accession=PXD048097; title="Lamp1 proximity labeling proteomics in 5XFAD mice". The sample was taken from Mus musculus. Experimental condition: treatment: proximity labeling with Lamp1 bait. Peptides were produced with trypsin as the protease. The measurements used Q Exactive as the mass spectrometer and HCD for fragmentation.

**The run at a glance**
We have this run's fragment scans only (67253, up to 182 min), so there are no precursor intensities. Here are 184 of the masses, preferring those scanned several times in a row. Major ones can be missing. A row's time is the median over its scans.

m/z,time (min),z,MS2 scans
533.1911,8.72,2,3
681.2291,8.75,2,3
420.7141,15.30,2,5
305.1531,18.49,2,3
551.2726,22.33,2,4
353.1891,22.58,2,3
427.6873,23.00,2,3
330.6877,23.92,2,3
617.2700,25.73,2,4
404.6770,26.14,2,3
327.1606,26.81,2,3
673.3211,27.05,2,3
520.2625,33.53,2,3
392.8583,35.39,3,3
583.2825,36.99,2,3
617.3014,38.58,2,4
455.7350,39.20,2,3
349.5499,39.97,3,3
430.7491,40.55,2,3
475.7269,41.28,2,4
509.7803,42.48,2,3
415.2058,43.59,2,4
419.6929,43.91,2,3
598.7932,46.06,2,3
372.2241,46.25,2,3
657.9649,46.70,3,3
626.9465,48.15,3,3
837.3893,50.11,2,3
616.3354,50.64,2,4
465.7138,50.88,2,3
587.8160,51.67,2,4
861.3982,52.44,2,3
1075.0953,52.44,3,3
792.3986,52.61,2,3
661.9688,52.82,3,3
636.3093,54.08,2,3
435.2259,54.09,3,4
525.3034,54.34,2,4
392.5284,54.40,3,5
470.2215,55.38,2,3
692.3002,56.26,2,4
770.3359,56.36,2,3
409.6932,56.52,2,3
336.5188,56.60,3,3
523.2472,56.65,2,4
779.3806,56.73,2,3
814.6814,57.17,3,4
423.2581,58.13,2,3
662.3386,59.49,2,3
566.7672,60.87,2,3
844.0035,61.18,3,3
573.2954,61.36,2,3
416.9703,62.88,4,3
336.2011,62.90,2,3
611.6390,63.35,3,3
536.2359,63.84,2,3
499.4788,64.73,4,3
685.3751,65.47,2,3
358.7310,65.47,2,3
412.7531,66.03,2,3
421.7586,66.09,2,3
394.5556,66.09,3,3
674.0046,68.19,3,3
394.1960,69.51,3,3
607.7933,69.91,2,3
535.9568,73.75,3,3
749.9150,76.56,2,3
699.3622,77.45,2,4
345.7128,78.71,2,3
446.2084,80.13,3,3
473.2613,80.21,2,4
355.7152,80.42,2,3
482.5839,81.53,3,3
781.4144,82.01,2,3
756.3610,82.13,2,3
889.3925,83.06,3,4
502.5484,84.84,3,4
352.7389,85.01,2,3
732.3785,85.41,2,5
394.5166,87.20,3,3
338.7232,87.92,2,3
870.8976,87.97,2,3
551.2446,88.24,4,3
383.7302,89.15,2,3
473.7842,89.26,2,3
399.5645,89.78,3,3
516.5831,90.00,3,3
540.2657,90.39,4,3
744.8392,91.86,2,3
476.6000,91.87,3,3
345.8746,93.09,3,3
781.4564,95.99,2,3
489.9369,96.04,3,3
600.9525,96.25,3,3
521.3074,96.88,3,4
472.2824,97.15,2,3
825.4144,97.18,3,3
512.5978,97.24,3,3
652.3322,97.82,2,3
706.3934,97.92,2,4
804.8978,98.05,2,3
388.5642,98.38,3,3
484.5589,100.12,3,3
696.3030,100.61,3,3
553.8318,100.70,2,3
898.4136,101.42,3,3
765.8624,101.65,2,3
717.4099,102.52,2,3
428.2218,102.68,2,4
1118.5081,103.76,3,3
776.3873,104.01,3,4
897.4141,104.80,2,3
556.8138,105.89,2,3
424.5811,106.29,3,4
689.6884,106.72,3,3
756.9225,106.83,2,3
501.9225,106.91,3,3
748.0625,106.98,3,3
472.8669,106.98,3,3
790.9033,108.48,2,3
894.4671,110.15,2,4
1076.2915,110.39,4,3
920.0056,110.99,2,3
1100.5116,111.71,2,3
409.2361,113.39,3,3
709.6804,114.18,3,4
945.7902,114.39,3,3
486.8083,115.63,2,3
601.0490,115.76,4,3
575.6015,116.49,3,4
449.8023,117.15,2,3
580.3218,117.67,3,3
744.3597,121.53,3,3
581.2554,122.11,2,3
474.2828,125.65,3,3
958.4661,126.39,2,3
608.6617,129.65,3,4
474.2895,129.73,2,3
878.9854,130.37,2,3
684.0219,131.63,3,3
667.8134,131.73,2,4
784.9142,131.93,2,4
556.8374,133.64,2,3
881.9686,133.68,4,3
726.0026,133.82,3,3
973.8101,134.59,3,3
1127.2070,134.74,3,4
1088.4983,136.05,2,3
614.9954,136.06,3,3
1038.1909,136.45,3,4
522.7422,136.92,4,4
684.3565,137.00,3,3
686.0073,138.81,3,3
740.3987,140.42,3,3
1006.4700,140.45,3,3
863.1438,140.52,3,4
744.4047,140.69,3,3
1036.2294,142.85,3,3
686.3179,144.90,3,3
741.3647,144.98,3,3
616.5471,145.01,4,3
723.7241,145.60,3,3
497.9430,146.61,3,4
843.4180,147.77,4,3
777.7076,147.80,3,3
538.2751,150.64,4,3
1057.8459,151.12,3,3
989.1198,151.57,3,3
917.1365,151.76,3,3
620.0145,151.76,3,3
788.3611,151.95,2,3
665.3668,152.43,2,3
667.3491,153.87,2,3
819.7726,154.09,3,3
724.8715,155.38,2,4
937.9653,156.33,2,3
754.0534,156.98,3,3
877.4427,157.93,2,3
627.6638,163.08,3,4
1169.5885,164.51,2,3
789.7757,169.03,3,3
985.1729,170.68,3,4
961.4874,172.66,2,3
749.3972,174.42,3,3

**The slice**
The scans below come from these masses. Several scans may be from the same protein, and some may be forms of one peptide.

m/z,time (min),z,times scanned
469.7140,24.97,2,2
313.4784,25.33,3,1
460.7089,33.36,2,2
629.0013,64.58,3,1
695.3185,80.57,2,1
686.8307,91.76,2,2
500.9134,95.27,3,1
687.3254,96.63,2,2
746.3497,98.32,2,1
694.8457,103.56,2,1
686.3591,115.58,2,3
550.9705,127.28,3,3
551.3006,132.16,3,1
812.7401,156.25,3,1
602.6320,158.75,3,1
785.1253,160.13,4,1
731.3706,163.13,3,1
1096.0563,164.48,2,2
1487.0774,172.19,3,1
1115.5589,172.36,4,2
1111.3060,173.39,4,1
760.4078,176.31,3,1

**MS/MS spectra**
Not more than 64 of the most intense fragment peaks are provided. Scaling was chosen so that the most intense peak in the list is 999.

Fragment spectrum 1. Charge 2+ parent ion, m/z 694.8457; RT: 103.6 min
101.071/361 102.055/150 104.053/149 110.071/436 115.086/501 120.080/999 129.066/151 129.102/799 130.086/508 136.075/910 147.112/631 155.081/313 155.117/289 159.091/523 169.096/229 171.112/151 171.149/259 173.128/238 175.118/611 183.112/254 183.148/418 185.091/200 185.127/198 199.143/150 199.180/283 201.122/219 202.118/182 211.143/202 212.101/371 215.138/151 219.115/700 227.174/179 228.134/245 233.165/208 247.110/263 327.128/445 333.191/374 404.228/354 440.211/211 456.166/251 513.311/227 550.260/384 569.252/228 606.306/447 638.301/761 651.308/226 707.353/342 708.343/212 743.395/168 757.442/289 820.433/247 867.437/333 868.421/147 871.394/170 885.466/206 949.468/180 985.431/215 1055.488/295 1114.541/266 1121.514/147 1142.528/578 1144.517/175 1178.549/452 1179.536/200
Best candidate: LPGGN[+0.9840]EIGM[+15.9949]VAWK, firm
From: Acetyl-CoA carboxylase 1 (Acaca, Q5SWU9)
Ion assignments: 129.102 -> y1-H2O | 638.301 -> y12++ | 147.112 -> y1 | 159.091 -> immonium W | 130.086 -> y1-NH3 | 1178.549 -> y11 | 606.306 -> y12-CH4SO++ | 327.128 -> internal PGGN[+0.9840] | 183.148 -> a2 | 333.191 -> y2 | 212.101 -> internal PGG | 404.228 -> y3 | 707.353 -> y6 | 1114.541 -> y11-CH4SO | 820.433 -> y7 | 569.252 -> b6 | 440.211 -> b5 | 211.143 -> b2 | 949.468 -> y8 | 102.055 -> immonium E | 104.053 -> immonium M | 1121.514 -> y10

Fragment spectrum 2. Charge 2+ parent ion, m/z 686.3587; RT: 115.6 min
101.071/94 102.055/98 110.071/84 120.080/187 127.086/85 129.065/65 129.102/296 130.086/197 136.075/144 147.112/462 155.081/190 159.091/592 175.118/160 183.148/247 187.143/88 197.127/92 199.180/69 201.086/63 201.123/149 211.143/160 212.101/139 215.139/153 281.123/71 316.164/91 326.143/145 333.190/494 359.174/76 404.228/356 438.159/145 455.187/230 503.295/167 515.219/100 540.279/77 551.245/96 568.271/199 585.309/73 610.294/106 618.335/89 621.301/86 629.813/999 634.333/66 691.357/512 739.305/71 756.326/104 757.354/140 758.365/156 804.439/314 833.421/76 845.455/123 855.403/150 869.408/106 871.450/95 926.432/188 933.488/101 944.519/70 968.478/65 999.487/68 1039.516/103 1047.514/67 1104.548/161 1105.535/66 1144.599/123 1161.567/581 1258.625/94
Compared with scan 1, this peptide measures about 16.97 Da lighter. Recurring here: scan 1's b2, y1, y2 and y3. Moved by the same mass, divided by the ion's charge: scan 1's y10 to 1104.548, y11 to 1161.567, y12++ to 629.813.
Best candidate: LPGGNEIGMVAWK, firm
From: Acetyl-CoA carboxylase 1 (Acaca, Q5SWU9)
Ion assignments: 629.813 -> y12++ | 159.091 -> immonium W | 1161.567 -> y11 | 691.357 -> y6 | 333.190 -> y2 | 147.112 -> y1 | 404.228 -> y3 | 804.439 -> y7 | 129.102 -> y1-H2O | 183.148 -> a2 | 455.187 -> internal PGGNE | 568.271 -> b6 | 130.086 -> y1-NH3 | 155.081 -> internal PG | 503.295 -> y4 | 1104.548 -> y10 | 211.143 -> b2 | 326.143 -> internal PGGN | 212.101 -> internal PGG | 869.408 -> b9 | 1039.516 -> b11 | 933.488 -> y8 | 102.055 -> immonium E | 551.245 -> b6-NH3 | 1258.625 -> y12 | 316.164 -> y2-NH3 | 621.301 -> y12-NH3++ | 127.086 -> internal PG-CO | 540.279 -> a6 | 359.174 -> internal GMVA | 634.333 -> y5 | 968.478 -> b10

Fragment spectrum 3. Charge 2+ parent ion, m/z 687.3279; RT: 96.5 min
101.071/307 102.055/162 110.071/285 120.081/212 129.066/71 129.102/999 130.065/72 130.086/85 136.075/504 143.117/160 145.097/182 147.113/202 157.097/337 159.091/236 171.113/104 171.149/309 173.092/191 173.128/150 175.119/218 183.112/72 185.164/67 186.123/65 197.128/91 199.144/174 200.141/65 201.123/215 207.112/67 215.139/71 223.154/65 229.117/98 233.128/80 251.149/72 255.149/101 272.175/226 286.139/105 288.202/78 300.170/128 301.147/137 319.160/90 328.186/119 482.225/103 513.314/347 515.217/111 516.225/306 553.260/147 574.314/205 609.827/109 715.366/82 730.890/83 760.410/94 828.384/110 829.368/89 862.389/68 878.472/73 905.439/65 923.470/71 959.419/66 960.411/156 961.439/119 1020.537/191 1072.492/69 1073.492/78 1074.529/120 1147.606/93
Best candidate: TAQIMFQ[+0.9840]AYGDK, good / TAQIMFQAYGDK picked at isotope +1, speculative
From: Acetyl-CoA carboxylase 1 (Acaca, Q5SWU9)
Ion assignments for the first candidate: 129.102 -> y1-H2O | 136.075 -> immonium Y | 101.071 -> immonium Q | 120.081 -> immonium F | 147.113 -> y1 | 173.092 -> b2 | 145.097 -> a2 | 960.411 -> y8 | 553.260 -> y5 | 301.147 -> b3 | 482.225 -> y4 | 319.160 -> y3 | 829.368 -> y7 | 130.086 -> y1-NH3 | 1073.492 -> y9

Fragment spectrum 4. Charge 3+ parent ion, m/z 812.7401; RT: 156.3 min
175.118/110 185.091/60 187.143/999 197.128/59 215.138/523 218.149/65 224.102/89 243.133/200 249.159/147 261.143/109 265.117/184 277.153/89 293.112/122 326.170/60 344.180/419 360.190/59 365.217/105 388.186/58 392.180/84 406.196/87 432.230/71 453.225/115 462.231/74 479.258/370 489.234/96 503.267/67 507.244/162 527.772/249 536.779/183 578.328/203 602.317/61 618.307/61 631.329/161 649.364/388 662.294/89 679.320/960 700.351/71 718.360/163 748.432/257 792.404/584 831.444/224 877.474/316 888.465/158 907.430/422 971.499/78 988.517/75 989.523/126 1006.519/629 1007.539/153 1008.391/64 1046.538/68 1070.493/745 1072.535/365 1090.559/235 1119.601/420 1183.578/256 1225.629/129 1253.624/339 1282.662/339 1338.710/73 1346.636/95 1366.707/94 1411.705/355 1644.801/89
Best candidate: RFQAQSLGTTYIYDIPEMFR, firm
From: Acetyl-CoA carboxylase 1 (Acaca, Q5SWU9)
Ion assignments: 679.320 -> y5 | 1070.493 -> y8 | 792.404 -> y6 | 907.430 -> y7 | 1253.624 -> b11 | 1183.578 -> y9 | 1090.559 -> b10 | 831.444 -> b7 | 243.133 -> b4-H2O++ | 265.117 -> internal TY | 536.779 -> b10-H2O++ | 718.360 -> b6 | 631.329 -> b5 | 888.465 -> b8 | 249.159 -> internal YI-CO | 1225.629 -> a11 | 453.225 -> y3 | 175.118 -> y1 | 489.234 -> internal YDIP | 1346.636 -> y10 | 1366.707 -> b12 | 662.294 -> y5-NH3 | 1644.801 -> b14 | 277.153 -> internal YI | 392.180 -> internal IYD | 971.499 -> b9-H2O | 1338.710 -> a12 | 700.351 -> b6-H2O | 432.230 -> b3 | 503.267 -> b4 | 618.307 -> b11-H2O++ | 326.170 -> internal DIP

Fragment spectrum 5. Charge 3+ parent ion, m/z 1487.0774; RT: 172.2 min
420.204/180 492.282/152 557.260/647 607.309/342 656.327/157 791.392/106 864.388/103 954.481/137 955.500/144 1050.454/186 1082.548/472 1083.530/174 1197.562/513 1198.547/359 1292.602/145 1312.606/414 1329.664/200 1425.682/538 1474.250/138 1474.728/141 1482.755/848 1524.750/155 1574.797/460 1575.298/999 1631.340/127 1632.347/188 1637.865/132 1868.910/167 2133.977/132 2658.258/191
Best candidate: LWESM[+15.9949]STQAFLPSPPLPSDILTYTELVLDDQGQLVHMNR picked at isotope +1, fair / LW[+15.9949]ESMSTQAFLPSPPLPSDILTYTELVLDDQGQLVHMNR picked at isotope +1, speculative
From: Acetyl-CoA carboxylase 1 (Acaca, Q5SWU9)
Ion assignments for the first candidate: 1575.298 -> y28++ isotope | 1482.755 -> y26++ | 557.260 -> y4 | 1425.682 -> y12 | 1197.562 -> y10 | 1082.548 -> y9 | 1574.797 -> y28++ | 1312.606 -> y11 | 607.309 -> internal PPLPSD | 1050.454 -> b9 | 420.204 -> y3 | 656.327 -> y5 | 1524.750 -> y13 | 492.282 -> internal PSPPL | 1292.602 -> b11-H2O | 1474.250 -> y26-NH3++ | 954.481 -> y8 | 1631.340 -> y29++

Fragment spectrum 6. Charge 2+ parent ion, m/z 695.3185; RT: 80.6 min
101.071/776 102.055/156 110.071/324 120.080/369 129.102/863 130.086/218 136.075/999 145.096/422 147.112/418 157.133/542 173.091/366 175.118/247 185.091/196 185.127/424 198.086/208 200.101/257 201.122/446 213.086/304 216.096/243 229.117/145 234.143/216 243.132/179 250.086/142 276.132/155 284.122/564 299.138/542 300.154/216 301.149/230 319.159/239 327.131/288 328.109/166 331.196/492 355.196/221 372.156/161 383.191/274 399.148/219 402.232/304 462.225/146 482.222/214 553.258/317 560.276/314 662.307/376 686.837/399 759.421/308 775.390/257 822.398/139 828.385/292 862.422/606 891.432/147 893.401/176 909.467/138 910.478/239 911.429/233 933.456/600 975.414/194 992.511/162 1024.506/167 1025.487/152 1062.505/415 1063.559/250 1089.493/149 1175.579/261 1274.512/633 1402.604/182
Best candidate: TAQ[+0.9840]IM[+15.9949]FQAYGDK, speculative / TAQIM[+15.9949]FQAYGDK picked at isotope +1, speculative
From: Acetyl-CoA carboxylase 1 (Acaca, Q5SWU9), if the peptide is right
Ion assignments for the first candidate: 136.075 -> immonium Y | 129.102 -> y1-H2O | 101.071 -> immonium Q | 284.122 -> b3-H2O | 145.096 -> a2 | 147.112 -> y1 | 120.080 -> immonium F | 173.091 -> b2 | 553.258 -> y5 | 828.385 -> y7 | 319.159 -> y3 | 301.149 -> y3-H2O | 130.086 -> y1-NH3 | 482.222 -> y4 | 975.414 -> y8 | 1024.506 -> y9-CH4SO

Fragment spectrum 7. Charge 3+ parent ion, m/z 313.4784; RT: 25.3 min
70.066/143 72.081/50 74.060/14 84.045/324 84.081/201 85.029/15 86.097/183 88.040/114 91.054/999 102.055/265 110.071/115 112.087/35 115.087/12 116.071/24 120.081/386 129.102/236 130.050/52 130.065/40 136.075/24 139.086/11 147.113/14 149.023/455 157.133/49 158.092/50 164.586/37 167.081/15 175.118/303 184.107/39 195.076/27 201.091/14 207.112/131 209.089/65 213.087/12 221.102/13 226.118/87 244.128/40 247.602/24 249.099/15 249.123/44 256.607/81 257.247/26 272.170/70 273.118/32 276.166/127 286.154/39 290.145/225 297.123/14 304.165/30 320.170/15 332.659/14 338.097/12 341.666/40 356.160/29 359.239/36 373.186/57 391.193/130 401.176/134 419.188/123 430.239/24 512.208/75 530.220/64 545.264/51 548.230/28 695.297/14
Best candidate: DKFEEDR, firm
From: Acetyl-CoA carboxylase 1 (Acaca, Q5SWU9)
Ion assignments: 120.081 -> immonium F | 84.045 -> immonium E-H2O | 175.118 -> y1 | 102.055 -> immonium E | 290.145 -> y2 | 84.081 -> immonium K-NH3 | 401.176 -> y3-H2O | 391.193 -> b3 | 419.188 -> y3 | 88.040 -> a1 | 226.118 -> b2-H2O | 530.220 -> y4-H2O | 373.186 -> b3-H2O | 158.092 -> y1-NH3 | 244.128 -> b2 | 112.087 -> immonium R-NH3 | 273.118 -> y2-NH3 | 548.230 -> y4 | 695.297 -> y5 | 201.091 -> y3-H2O++

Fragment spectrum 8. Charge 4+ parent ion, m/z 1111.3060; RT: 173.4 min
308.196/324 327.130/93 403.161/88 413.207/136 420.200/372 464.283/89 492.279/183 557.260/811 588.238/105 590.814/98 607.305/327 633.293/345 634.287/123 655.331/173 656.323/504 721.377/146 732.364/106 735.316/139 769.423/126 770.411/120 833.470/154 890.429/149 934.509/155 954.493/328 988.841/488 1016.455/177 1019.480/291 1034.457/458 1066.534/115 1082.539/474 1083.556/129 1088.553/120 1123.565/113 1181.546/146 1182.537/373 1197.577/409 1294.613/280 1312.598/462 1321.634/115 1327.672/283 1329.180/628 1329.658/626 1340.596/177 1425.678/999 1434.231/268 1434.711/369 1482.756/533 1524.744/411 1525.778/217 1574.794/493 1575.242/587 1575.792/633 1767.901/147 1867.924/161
Best candidate: LWESMSTQAFLPSPPLPSDILTYTELVLDDQGQLVHMNR, good
From: Acetyl-CoA carboxylase 1 (Acaca, Q5SWU9)
Ion assignments: 1425.678 -> y12 | 557.260 -> y4 | 1329.180 -> y23++ | 1482.756 -> y26++ | 656.323 -> y5 | 1574.794 -> y28++ | 988.841 -> y26+++ | 1082.539 -> y9 | 1312.598 -> y11 | 1034.457 -> b9 | 1524.744 -> y13 | 1197.577 -> y10 | 420.200 -> y3 | 954.493 -> y8 | 607.305 -> internal PPLPSD | 308.196 -> internal PPL | 1294.613 -> b11 | 1434.231 -> y25++ | 492.279 -> internal PSPPL | 1016.455 -> b9-H2O | 1867.924 -> y16 | 1767.901 -> b16-H2O | 1181.546 -> b10 | 769.423 -> y6 | 1066.534 -> y18++ | 403.161 -> internal WES

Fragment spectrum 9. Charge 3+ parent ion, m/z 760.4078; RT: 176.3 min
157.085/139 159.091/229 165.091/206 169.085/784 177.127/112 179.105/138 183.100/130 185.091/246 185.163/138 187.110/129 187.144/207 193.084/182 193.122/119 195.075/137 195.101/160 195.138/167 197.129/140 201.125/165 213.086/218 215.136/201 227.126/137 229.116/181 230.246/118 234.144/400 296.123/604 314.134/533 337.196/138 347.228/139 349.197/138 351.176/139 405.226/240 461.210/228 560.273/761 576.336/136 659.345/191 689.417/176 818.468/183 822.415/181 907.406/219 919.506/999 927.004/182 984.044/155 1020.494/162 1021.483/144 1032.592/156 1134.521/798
Best candidate: DPTLTDELLNILTELTQLSK, carrying a sodium ion in place of a proton (+21.982 Da) at an undetermined site, good
From: Acetyl-CoA carboxylase 1 (Acaca, Q5SWU9)
Ion assignments: 919.506 -> y8 | 1134.521 -> b10 | 296.123 -> b3-H2O | 314.134 -> b3 | 234.144 -> y2 | 185.091 -> a2 | 907.406 -> b8 | 213.086 -> b2 | 187.144 -> internal TL-CO | 215.136 -> internal TL | 818.468 -> y7 | 927.004 -> y16++ | 689.417 -> y6 | 201.125 -> internal LS | 1020.494 -> b9 | 1032.592 -> y9 | 197.129 -> internal TL-H2O | 347.228 -> y3 | 195.075 -> b2-H2O | 576.336 -> y5

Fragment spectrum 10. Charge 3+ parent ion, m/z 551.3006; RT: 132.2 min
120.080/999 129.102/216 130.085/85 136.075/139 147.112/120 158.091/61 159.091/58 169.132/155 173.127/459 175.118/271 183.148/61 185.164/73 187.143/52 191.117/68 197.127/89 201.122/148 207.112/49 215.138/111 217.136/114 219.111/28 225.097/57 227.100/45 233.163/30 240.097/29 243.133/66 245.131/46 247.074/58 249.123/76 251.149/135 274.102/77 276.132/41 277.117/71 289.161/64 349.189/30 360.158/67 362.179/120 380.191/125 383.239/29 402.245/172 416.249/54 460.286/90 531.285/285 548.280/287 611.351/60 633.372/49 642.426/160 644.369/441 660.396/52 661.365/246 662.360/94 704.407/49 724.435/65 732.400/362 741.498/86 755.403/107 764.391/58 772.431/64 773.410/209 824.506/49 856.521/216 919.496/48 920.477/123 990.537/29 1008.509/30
Best candidate: HLEPALAFQ[+0.9840]LELNR, fair / HLEPALAFQLELNR picked at isotope +1, speculative
From: Acetyl-CoA carboxylase 1 (Acaca, Q5SWU9)
Ion assignments for the first candidate: 120.080 -> immonium F | 644.369 -> y5 | 732.400 -> b7 | 548.280 -> b5 | 531.285 -> y4 | 175.118 -> y1 | 661.365 -> b6 | 773.410 -> y6 | 402.245 -> y3 | 251.149 -> b2 | 380.191 -> b3 | 920.477 -> y7 | 362.179 -> b3-H2O | 215.138 -> internal LE-CO | 755.403 -> y6-H2O | 249.123 -> internal FQ[+0.9840]-CO | 277.117 -> internal FQ[+0.9840] | 191.117 -> internal AF-CO | 243.133 -> internal LE | 289.161 -> y2 | 158.091 -> y1-NH3 | 704.407 -> a7 | 633.372 -> a6 | 227.100 -> internal EP | 1008.509 -> b9 | 219.111 -> internal AF

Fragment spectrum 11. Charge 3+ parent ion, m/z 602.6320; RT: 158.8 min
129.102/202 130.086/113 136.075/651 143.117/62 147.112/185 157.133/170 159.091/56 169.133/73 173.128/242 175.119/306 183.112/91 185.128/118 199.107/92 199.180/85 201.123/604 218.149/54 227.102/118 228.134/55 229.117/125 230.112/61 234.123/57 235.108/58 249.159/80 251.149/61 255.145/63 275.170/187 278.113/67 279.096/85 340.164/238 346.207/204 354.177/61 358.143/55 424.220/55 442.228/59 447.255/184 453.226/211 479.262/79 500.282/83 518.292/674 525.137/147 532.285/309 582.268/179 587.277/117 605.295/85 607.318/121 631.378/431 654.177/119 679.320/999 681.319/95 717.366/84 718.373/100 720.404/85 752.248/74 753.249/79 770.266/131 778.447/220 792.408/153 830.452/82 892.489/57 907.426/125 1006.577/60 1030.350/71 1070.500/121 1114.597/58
Compared with scan 4, this peptide measures about 630.32 Da lighter. The peaks in common include that scan's y1, y3, y5, y6, y7 and y8. Moved by the same mass: that scan's b7 to 201.123 (b2 here).
Best candidate: SLGTTYIYDIPEMFR, firm
From: Acetyl-CoA carboxylase 1 (Acaca, Q5SWU9)
Ion assignments: 679.320 -> y5 | 136.075 -> immonium Y | 201.123 -> b2 | 175.119 -> y1 | 173.128 -> a2 | 340.164 -> y5++ | 453.226 -> y3 | 582.268 -> y4 | 792.408 -> y6 | 907.426 -> y7 | 229.117 -> internal DI | 1070.500 -> y8 | 227.102 -> internal PE | 718.373 -> b7-H2O | 199.107 -> internal PE-CO | 183.112 -> b2-H2O | 605.295 -> b6-H2O | 279.096 -> internal YD | 442.228 -> b5-H2O | 358.143 -> internal PEM

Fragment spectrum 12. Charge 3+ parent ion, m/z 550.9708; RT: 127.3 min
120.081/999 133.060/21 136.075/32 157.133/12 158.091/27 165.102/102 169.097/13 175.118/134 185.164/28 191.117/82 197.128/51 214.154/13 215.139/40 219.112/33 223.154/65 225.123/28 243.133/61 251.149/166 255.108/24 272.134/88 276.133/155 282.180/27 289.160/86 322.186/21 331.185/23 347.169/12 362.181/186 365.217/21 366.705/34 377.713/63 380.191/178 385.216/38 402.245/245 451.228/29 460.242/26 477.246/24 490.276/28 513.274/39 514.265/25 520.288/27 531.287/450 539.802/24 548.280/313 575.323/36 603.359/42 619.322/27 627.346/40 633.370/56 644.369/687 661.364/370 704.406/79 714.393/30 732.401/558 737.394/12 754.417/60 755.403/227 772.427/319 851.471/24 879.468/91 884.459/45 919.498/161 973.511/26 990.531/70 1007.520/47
Best candidate: HLEPALAFQLELNR, firm
From: Acetyl-CoA carboxylase 1 (Acaca, Q5SWU9)
Ion assignments: 120.081 -> immonium F | 644.369 -> y5 | 732.401 -> b7 | 531.287 -> y4 | 661.364 -> b6 | 772.427 -> y6 | 548.280 -> b5 | 402.245 -> y3 | 755.403 -> y6-NH3 | 362.181 -> b3-H2O | 380.191 -> b3 | 251.149 -> b2 | 919.498 -> y7 | 276.133 -> internal FQ | 175.118 -> y1 | 879.468 -> b8 | 272.134 -> y2-NH3 | 289.160 -> y2 | 191.117 -> internal AF-CO | 704.406 -> a7 | 990.531 -> y8 | 223.154 -> a2 | 377.713 -> y6-H2O++ | 243.133 -> internal LE | 754.417 -> y6-H2O | 633.370 -> a6 | 1007.520 -> b9 | 215.139 -> internal LE-CO | 627.346 -> y5-NH3 | 513.274 -> y4-H2O | 385.216 -> y3-NH3 | 366.705 -> b7++ | 219.112 -> internal AF | 714.393 -> b7-H2O | 225.123 -> internal LE-H2O | 282.180 -> internal PAL | 158.091 -> y1-NH3 | 520.288 -> a5 | 973.511 -> y8-NH3 | 514.265 -> y4-NH3 | 851.471 -> a8 | 477.246 -> b4 | 331.185 -> b6++ | 169.097 -> internal PA | 347.169 -> internal AFQ

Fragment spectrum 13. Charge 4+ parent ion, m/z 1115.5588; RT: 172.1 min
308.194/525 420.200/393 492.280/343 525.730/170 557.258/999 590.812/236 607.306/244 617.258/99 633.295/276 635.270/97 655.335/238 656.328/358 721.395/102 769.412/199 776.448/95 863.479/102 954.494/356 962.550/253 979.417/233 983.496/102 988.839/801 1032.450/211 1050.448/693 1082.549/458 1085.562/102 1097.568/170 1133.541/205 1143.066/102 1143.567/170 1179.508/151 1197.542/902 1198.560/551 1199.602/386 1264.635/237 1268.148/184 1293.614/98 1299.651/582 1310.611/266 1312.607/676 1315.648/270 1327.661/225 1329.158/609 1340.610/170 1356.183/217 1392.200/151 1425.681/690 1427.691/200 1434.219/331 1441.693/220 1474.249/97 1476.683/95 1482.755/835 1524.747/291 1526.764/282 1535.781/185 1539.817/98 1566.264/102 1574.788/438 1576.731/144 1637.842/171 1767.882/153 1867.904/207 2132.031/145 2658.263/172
Best candidate: LWESM[+15.9949]STQAFLPSPPLPSDILTYTELVLDDQGQLVHMNR picked at isotope +1, good / LW[+15.9949]ESMSTQAFLPSPPLPSDILTYTELVLDDQGQLVHMNR picked at isotope +1, speculative
From: Acetyl-CoA carboxylase 1 (Acaca, Q5SWU9)
Ion assignments for the first candidate: 557.258 -> y4 | 1482.755 -> y26++ | 988.839 -> y26+++ | 1050.448 -> b9 | 1425.681 -> y12 | 1312.607 -> y11 | 1329.158 -> y23++ | 308.194 -> internal PPL | 1082.549 -> y9 | 1574.788 -> y28++ | 420.200 -> y3 | 656.328 -> y5 | 954.494 -> y8 | 492.280 -> internal PSPPL | 1434.219 -> y25++ | 1524.747 -> y13 | 1310.611 -> b11 | 607.306 -> internal PPLPSD | 979.417 -> b8 | 1032.450 -> b9-H2O | 1867.904 -> y16 | 769.412 -> y6 | 1637.842 -> y14 | 1179.508 -> b10-H2O | 2132.031 -> y18 | 1566.264 -> y28-NH3++ | 1474.249 -> y26-NH3++ | 1476.683 -> b13-H2O

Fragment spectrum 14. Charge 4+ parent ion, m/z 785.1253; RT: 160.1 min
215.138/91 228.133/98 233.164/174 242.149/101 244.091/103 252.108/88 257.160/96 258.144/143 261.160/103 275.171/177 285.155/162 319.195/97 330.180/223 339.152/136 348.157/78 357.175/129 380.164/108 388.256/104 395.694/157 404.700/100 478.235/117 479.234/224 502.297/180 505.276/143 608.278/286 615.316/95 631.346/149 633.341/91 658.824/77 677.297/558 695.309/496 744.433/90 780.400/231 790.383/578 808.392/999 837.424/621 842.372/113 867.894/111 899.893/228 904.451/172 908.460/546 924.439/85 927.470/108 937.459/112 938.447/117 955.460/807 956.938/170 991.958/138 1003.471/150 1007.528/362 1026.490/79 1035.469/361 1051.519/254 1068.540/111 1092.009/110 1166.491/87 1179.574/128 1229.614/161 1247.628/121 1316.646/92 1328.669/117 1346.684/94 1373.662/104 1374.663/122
Best candidate: HNQVESIFLSAIDM[+15.9949]YGHQFC[+57.0215]IENLQK, firm
From: Acetyl-CoA carboxylase 1 (Acaca, Q5SWU9)
Ion assignments: 808.392 -> b7 | 955.460 -> b8 | 790.383 -> b7-H2O | 677.297 -> b6-H2O | 695.309 -> b6 | 1035.469 -> y17++ | 608.278 -> b5 | 1051.519 -> y8 | 780.400 -> a7 | 899.893 -> y14++ | 479.234 -> b4 | 502.297 -> y4 | 275.171 -> y2 | 233.164 -> internal IF-CO | 904.451 -> y7 | 395.694 -> b7-H2O++ | 1003.471 -> y17-CH4SO++ | 631.346 -> y5 | 258.144 -> y2-NH3 | 991.958 -> y16++ | 339.152 -> b6-H2O++ | 357.175 -> internal QVE | 1179.574 -> y9 | 1374.663 -> y11 isotope | 478.235 -> b8++ | 938.447 -> b8-NH3 | 842.372 -> y13++ | 937.459 -> b8-H2O | 867.894 -> y14-CH4SO++ | 1068.540 -> b9 | 1092.009 -> y18++ | 380.164 -> b3 | 927.470 -> a8 | 388.256 -> y3 | 1373.662 -> y11 | 261.160 -> internal IF | 244.091 -> internal EN | 242.149 -> internal LQ | 404.700 -> b7++ | 228.133 -> internal QV | 257.160 -> y2-H2O | 1316.646 -> y10 | 744.433 -> y6 | 252.108 -> b2 | 348.157 -> b6++ | 658.824 -> y10++

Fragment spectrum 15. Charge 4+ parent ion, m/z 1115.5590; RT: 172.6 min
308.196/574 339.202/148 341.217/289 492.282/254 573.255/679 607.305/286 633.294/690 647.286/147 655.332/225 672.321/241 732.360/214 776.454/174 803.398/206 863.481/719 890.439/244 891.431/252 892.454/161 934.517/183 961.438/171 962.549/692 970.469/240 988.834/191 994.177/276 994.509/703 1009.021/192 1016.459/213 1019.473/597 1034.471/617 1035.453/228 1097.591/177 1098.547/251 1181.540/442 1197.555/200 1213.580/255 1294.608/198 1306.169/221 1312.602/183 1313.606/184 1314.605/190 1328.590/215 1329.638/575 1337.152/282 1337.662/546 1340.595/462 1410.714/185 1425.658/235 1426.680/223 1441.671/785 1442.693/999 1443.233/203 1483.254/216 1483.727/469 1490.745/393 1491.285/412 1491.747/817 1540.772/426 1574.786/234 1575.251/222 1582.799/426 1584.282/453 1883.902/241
Best candidate: LWESMSTQAFLPSPPLPSDILTYTELVLDDQGQLVHM[+15.9949]NR picked at isotope +1, good
From: Acetyl-CoA carboxylase 1 (Acaca, Q5SWU9)
Ion assignments: 1441.671 -> y12 | 994.509 -> y26+++ isotope | 573.255 -> y4 | 1034.471 -> b9 | 308.196 -> internal PPL | 1337.662 -> y23++ isotope | 1181.540 -> b10 | 1540.772 -> y13 | 1582.799 -> y28++ | 1490.745 -> y26++ | 341.217 -> internal QLV | 607.305 -> internal PPLPSD | 1337.152 -> y23++ | 994.177 -> y26+++ | 1213.580 -> y10 | 492.282 -> internal PSPPL | 1098.547 -> y9 | 1883.902 -> y16 | 672.321 -> y5 | 1328.590 -> y11 | 1016.459 -> b9-H2O | 1294.608 -> b11 | 647.286 -> b5

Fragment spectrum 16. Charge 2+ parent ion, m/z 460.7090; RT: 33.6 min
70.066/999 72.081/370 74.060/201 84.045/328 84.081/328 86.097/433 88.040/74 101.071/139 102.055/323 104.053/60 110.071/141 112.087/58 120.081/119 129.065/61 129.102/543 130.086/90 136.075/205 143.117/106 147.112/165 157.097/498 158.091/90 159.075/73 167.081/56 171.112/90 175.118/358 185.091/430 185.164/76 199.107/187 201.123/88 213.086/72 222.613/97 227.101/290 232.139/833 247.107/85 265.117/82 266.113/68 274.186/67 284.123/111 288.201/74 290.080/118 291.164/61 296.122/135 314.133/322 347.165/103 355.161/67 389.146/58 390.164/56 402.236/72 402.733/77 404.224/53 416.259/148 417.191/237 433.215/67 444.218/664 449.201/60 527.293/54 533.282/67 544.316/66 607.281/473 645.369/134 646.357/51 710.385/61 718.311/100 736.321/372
Best candidate: SPEYPDGR, firm
From: Acetyl-CoA carboxylase 1 (Acaca, Q5SWU9)
Ion assignments: 70.066 -> immonium P | 232.139 -> y2 | 444.218 -> y4 | 157.097 -> a2 | 607.281 -> y5 | 185.091 -> b2 | 736.321 -> y6 | 175.118 -> y1 | 84.045 -> immonium E-H2O | 102.055 -> immonium E | 314.133 -> b3 | 227.101 -> internal PE | 417.191 -> y7++ | 136.075 -> immonium Y | 199.107 -> internal PE-CO | 296.122 -> b3-H2O | 347.165 -> y3 | 718.311 -> y6-H2O | 222.613 -> y4++ | 158.091 -> y1-NH3 | 88.040 -> immonium D | 213.086 -> internal PD | 112.087 -> immonium R-NH3 | 390.164 -> internal PEY | 167.081 -> b2-H2O

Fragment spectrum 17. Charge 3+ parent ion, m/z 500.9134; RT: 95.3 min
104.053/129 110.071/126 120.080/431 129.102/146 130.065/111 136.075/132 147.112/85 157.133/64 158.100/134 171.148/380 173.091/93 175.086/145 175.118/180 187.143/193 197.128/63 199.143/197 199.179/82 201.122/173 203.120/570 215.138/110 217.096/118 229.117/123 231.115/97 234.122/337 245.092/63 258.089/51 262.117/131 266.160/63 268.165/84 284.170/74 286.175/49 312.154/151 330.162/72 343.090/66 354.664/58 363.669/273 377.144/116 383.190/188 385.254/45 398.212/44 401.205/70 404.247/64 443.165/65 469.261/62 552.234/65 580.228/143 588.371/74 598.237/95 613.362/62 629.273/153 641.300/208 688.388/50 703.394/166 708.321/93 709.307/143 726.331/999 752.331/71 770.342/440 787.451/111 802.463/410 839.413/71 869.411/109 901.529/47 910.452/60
Best candidate: NFDLTAIPC[+57.0215]ANHK, firm
From: Acetyl-CoA carboxylase 1 (Acaca, Q5SWU9)
Ion assignments: 726.331 -> y6 | 120.080 -> immonium F | 234.122 -> a2 | 363.669 -> y6++ | 629.273 -> y5 | 312.154 -> internal DLT-H2O | 129.102 -> y1-H2O | 709.307 -> y6-NH3 | 580.228 -> internal PC[+57.0215]ANH | 262.117 -> b2 | 110.071 -> immonium H | 377.144 -> b3 | 147.112 -> y1 | 268.165 -> internal LTA-H2O | 284.170 -> y2 | 330.162 -> internal DLT | 839.413 -> y7 | 443.165 -> internal PC[+57.0215]AN | 266.160 -> y2-H2O | 245.092 -> b2-NH3 | 910.452 -> y8 | 286.175 -> internal LTA | 398.212 -> y3

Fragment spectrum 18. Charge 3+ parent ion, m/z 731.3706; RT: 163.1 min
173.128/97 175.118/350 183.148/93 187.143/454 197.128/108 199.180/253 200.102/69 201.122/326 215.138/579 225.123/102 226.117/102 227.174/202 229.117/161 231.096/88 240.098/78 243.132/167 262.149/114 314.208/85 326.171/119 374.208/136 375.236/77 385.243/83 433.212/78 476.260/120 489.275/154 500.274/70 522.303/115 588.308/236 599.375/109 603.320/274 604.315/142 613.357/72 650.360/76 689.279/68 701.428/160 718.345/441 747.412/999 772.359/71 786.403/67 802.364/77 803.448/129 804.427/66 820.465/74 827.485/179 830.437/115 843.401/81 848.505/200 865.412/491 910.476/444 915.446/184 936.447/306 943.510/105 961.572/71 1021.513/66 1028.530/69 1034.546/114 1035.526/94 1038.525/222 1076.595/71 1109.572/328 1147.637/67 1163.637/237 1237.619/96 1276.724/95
Best candidate: LLLEAMDELEVAFN[+0.9840]NTNVR, good
From: Acetyl-CoA carboxylase 1 (Acaca, Q5SWU9)
Ion assignments: 865.412 -> y7 | 718.345 -> y6 | 175.118 -> y1 | 936.447 -> y8 | 603.320 -> y5 | 199.180 -> a2 | 227.174 -> b2 | 915.446 -> b8 | 489.275 -> y4 | 1035.526 -> y9 | 433.212 -> y7++ | 1028.530 -> b9 | 786.403 -> b7

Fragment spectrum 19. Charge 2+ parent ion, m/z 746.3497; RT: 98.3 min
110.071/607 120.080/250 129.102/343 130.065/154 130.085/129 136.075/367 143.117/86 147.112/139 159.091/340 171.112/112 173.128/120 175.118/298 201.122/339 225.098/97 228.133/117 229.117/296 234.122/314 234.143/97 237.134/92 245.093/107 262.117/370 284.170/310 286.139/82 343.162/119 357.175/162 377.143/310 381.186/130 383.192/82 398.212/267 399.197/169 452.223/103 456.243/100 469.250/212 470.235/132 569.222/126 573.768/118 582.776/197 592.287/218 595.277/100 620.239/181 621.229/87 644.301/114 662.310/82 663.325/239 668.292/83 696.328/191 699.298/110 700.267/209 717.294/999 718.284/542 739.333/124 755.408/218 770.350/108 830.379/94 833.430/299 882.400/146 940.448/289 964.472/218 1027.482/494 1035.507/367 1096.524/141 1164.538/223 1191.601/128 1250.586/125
Relative to scan 17, this peptide measures about 9.03 Da lighter. Shared peaks include scan 17's b2, b3, y1, y2 and y3. Moved by the same mass: scan 17's y5 to 620.239, y6 to 717.294, y7 to 830.379.
Best candidate: NFDLTAIPC[+47.9847]ANHK, good
From: Acetyl-CoA carboxylase 1 (Acaca, Q5SWU9)
Ion assignments: 717.294 -> y6 | 110.071 -> immonium H | 262.117 -> b2 | 129.102 -> y1-H2O | 234.122 -> a2 | 377.143 -> b3 | 284.170 -> y2 | 398.212 -> y3 | 120.080 -> immonium F | 469.250 -> y4 | 700.267 -> y6-NH3 | 620.239 -> y5 | 147.112 -> y1 | 381.186 -> y3-NH3 | 130.085 -> y1-NH3 | 644.301 -> b6-H2O | 245.093 -> b2-NH3 | 452.223 -> y4-NH3 | 830.379 -> y7 | 662.310 -> b6

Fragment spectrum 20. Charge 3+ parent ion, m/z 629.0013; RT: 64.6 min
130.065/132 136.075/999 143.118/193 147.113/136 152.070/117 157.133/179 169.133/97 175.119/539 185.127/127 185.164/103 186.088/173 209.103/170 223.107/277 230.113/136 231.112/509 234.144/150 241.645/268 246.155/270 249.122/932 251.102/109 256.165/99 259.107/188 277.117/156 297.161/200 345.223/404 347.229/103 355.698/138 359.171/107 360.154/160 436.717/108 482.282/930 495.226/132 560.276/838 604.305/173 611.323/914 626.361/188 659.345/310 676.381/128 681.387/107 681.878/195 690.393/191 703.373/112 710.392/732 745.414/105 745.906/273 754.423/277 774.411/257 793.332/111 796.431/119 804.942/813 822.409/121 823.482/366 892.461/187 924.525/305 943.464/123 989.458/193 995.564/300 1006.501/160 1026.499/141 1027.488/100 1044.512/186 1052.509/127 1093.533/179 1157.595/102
Best candidate: EFTQQNK[+14.0157]ATLVEHGIR, good
From: Acetyl-CoA carboxylase 1 (Acaca, Q5SWU9)
Ion assignments: 249.122 -> a2 | 482.282 -> y4 | 611.323 -> y5 | 804.942 -> y14++ | 710.392 -> y6 | 175.119 -> y1 | 345.223 -> y3 | 823.482 -> y7 | 924.525 -> y8 | 995.564 -> y9 | 754.423 -> y13++ | 745.906 -> y13-NH3++ | 241.645 -> y4++ | 297.161 -> y5-H2O++ | 681.878 -> y12-NH3++ | 690.393 -> y12++ | 626.361 -> y11++ | 259.107 -> b2-H2O | 1044.512 -> b9-H2O | 360.154 -> b3-H2O | 277.117 -> b2 | 355.698 -> y6++ | 230.113 -> internal TQ | 943.464 -> b8-H2O | 796.431 -> y14-NH3++ | 436.717 -> b7-H2O++ | 681.387 -> y12-H2O++ | 745.414 -> y13-H2O++ | 1157.595 -> b10-H2O

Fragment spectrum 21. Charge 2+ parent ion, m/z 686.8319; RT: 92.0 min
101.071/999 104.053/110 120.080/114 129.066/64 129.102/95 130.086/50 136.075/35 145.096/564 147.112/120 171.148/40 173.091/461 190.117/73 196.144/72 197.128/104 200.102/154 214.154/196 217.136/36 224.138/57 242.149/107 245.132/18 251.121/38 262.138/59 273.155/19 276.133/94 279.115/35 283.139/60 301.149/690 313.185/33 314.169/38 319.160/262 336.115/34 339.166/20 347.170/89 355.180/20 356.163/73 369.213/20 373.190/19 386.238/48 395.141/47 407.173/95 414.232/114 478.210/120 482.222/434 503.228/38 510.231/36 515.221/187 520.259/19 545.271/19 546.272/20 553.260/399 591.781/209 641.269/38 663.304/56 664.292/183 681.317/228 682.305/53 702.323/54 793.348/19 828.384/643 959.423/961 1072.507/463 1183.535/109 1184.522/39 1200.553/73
Compared with scan 3, this peptide measures about 0.99 Da lighter. The peaks in common include scan 3's b2, b3, y1, y3, y4 and y5. Moved by the same mass: scan 3's y7 to 828.384, y8 to 959.423, y9 to 1072.507.
Best candidate: TAQIMFQAYGDK, firm
From: Acetyl-CoA carboxylase 1 (Acaca, Q5SWU9)
Ion assignments: 101.071 -> immonium Q | 959.423 -> y8 | 301.149 -> b3 | 828.384 -> y7 | 145.096 -> a2 | 1072.507 -> y9 | 173.091 -> b2 | 482.222 -> y4 | 553.260 -> y5 | 319.160 -> y3 | 681.317 -> y6 | 591.781 -> y10-H2O++ | 214.154 -> internal QI-CO | 664.292 -> y6-NH3 | 200.102 -> internal AQ | 478.210 -> internal MFQA | 147.112 -> y1 | 414.232 -> b4 | 120.080 -> immonium F | 104.053 -> immonium M | 1183.535 -> y10-NH3 | 242.149 -> internal QI | 129.102 -> y1-H2O | 407.173 -> internal MFQ | 276.133 -> internal FQ | 347.170 -> internal FQA | 283.139 -> b3-H2O | 262.138 -> y2 | 663.304 -> y6-H2O | 130.086 -> y1-NH3 | 386.238 -> a4 | 251.121 -> internal MF-CO | 510.231 -> internal FQAY | 217.136 -> internal IM-CO | 279.115 -> internal MF | 136.075 -> immonium Y | 336.115 -> internal YGD | 313.185 -> internal AQI | 545.271 -> b5 | 273.155 -> a3 | 373.190 -> internal QIM | 520.259 -> internal QIMF | 245.132 -> internal IM

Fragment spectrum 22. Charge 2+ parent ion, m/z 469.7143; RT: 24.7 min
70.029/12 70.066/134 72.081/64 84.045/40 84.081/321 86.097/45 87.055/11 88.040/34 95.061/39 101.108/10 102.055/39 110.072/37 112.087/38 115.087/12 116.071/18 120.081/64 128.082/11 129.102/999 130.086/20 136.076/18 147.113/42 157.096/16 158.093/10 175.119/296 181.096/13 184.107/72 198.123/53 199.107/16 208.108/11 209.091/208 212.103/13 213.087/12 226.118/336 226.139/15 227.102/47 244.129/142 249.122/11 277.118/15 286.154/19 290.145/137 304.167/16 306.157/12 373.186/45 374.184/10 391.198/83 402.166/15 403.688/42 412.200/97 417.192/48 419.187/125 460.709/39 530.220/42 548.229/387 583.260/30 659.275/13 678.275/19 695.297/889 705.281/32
Same neutral mass as scan 7, in a different charge state. Shared peaks include that scan's b2, b3, y1, y2, y3, y4 and y5.
Best candidate: DKFEEDR, firm
From: Acetyl-CoA carboxylase 1 (Acaca, Q5SWU9)
Ion assignments: 695.297 -> y5 | 548.229 -> y4 | 226.118 -> b2-H2O | 84.081 -> immonium K-NH3 | 175.119 -> y1 | 244.129 -> b2 | 290.145 -> y2 | 419.187 -> y3 | 412.200 -> y6++ | 391.198 -> b3 | 120.081 -> immonium F | 227.102 -> b2-NH3 | 373.186 -> b3-H2O | 530.220 -> y4-H2O | 403.688 -> y6-NH3++ | 84.045 -> immonium E-H2O | 102.055 -> immonium E | 460.709 -> p-H2O++ | 112.087 -> immonium R-NH3 | 88.040 -> a1 | 678.275 -> y5-NH3 | 277.118 -> internal FE | 249.122 -> internal FE-CO | 101.108 -> immonium K | 158.093 -> y1-NH3

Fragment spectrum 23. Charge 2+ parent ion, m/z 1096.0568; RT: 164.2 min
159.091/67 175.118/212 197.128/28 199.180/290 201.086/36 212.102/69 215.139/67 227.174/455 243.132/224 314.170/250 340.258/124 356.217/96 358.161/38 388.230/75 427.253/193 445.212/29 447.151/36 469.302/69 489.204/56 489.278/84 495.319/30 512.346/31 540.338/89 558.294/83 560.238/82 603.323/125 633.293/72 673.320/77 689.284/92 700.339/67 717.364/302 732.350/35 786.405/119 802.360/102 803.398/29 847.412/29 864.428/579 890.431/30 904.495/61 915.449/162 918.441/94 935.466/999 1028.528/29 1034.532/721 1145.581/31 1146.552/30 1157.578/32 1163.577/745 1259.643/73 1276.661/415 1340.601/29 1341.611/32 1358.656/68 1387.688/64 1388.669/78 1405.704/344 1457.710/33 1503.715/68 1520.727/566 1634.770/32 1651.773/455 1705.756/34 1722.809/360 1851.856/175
Compared with scan 18, this peptide measures about 0.99 Da lighter. Shared peaks include that scan's b2, b7, b8, b9, y1, y4 and y5. Shifted by that mass: that scan's y6 to 717.364, y7 to 864.428, y8 to 935.466, y9 to 1034.532.
Best candidate: LLLEAMDELEVAFNNTNVR, firm
From: Acetyl-CoA carboxylase 1 (Acaca, Q5SWU9)
Ion assignments: 935.466 -> y8 | 1163.577 -> y10 | 1034.532 -> y9 | 864.428 -> y7 | 1520.727 -> y13 | 1651.773 -> y14 | 227.174 -> b2 | 1276.661 -> y11 | 1722.809 -> y15 | 1405.704 -> y12 | 717.364 -> y6 | 199.180 -> a2 | 314.170 -> internal LEA | 243.132 -> internal LE | 175.118 -> y1 | 427.253 -> internal LLEA | 1851.856 -> y16 | 915.449 -> b8 | 603.323 -> y5 | 340.258 -> b3 | 786.405 -> b7 | 356.217 -> internal LLE | 918.441 -> y8-NH3 | 540.338 -> b5 | 489.278 -> y4 | 1388.669 -> y12-NH3 | 388.230 -> y3 | 1259.643 -> y11-NH3 | 469.302 -> b4 | 1503.715 -> y13-NH3 | 215.139 -> internal LE-CO | 700.339 -> y6-NH3 | 1387.688 -> y12-H2O | 489.204 -> internal MDEL | 358.161 -> internal DEL | 447.151 -> internal EAMD | 201.086 -> internal EA | 1157.578 -> b10 | 512.346 -> a5 | 1145.581 -> y10-H2O | 1146.552 -> y10-NH3 | 1028.528 -> b9 | 445.212 -> internal LEAM | 847.412 -> y7-NH3

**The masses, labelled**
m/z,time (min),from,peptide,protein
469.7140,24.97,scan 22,DKFEEDR,Acaca
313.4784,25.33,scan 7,DKFEEDR,Acaca
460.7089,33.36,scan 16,SPEYPDGR,Acaca
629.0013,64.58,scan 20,EFTQQNK[+14.0157]ATLVEHGIR,Acaca
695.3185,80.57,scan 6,TAQ[+0.9840]IM[+15.9949]FQAYGDK (only a guess),"Acaca, if the peptide is right"
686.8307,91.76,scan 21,TAQIMFQAYGDK,Acaca
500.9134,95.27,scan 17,NFDLTAIPC[+57.0215]ANHK,Acaca
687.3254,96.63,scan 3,TAQIMFQ[+0.9840]AYGDK,Acaca
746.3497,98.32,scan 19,NFDLTAIPC[+47.9847]ANHK,Acaca
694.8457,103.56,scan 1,LPGGN[+0.9840]EIGM[+15.9949]VAWK,Acaca
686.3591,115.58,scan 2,LPGGNEIGMVAWK,Acaca
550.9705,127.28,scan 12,HLEPALAFQLELNR,Acaca
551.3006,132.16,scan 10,HLEPALAFQ[+0.9840]LELNR (uncertain),Acaca
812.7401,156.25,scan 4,RFQAQSLGTTYIYDIPEMFR,Acaca
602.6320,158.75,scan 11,SLGTTYIYDIPEMFR,Acaca
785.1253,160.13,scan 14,HNQVESIFLSAIDM[+15.9949]YGHQFC[+57.0215]IENLQK,Acaca
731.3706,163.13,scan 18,LLLEAMDELEVAFN[+0.9840]NTNVR,Acaca
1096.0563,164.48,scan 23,LLLEAMDELEVAFNNTNVR,Acaca
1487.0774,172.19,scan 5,LWESM[+15.9949]STQAFLPSPPLPSDILTYTELVLDDQGQLVHMNR picked at isotope +1 (site uncertain),Acaca
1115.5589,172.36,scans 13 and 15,LWESM[+15.9949]STQAFLPSPPLPSDILTYTELVLDDQGQLVHMNR picked at isotope +1 (site uncertain),Acaca
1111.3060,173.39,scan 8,LWESMSTQAFLPSPPLPSDILTYTELVLDDQGQLVHMNR,Acaca
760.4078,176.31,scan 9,"DPTLTDELLNILTELTQLSK and a sodium ion in place of a proton (+21.982 Da), position not fixed by the fragments",Acaca

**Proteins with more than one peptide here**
- Scans 1, 2, 3, 4, 5, 7, 8, 9, 10, 11, 12, 13, 14, 15, 16, 17, 18, 19, 20, 21, 22 and 23: 13 peptides of Acetyl-CoA carboxylase 1 (Acaca, Q5SWU9). These scans cover residues 1051-1070, 1096-1121, 1309-1324, 1361-1367, 1371-1384, 1387-1399, 1448-1466, 1552-1563, 1586-1605, 1611-1662 and 1667-1674 of its 2345 residues. Scan 6 may belong here too.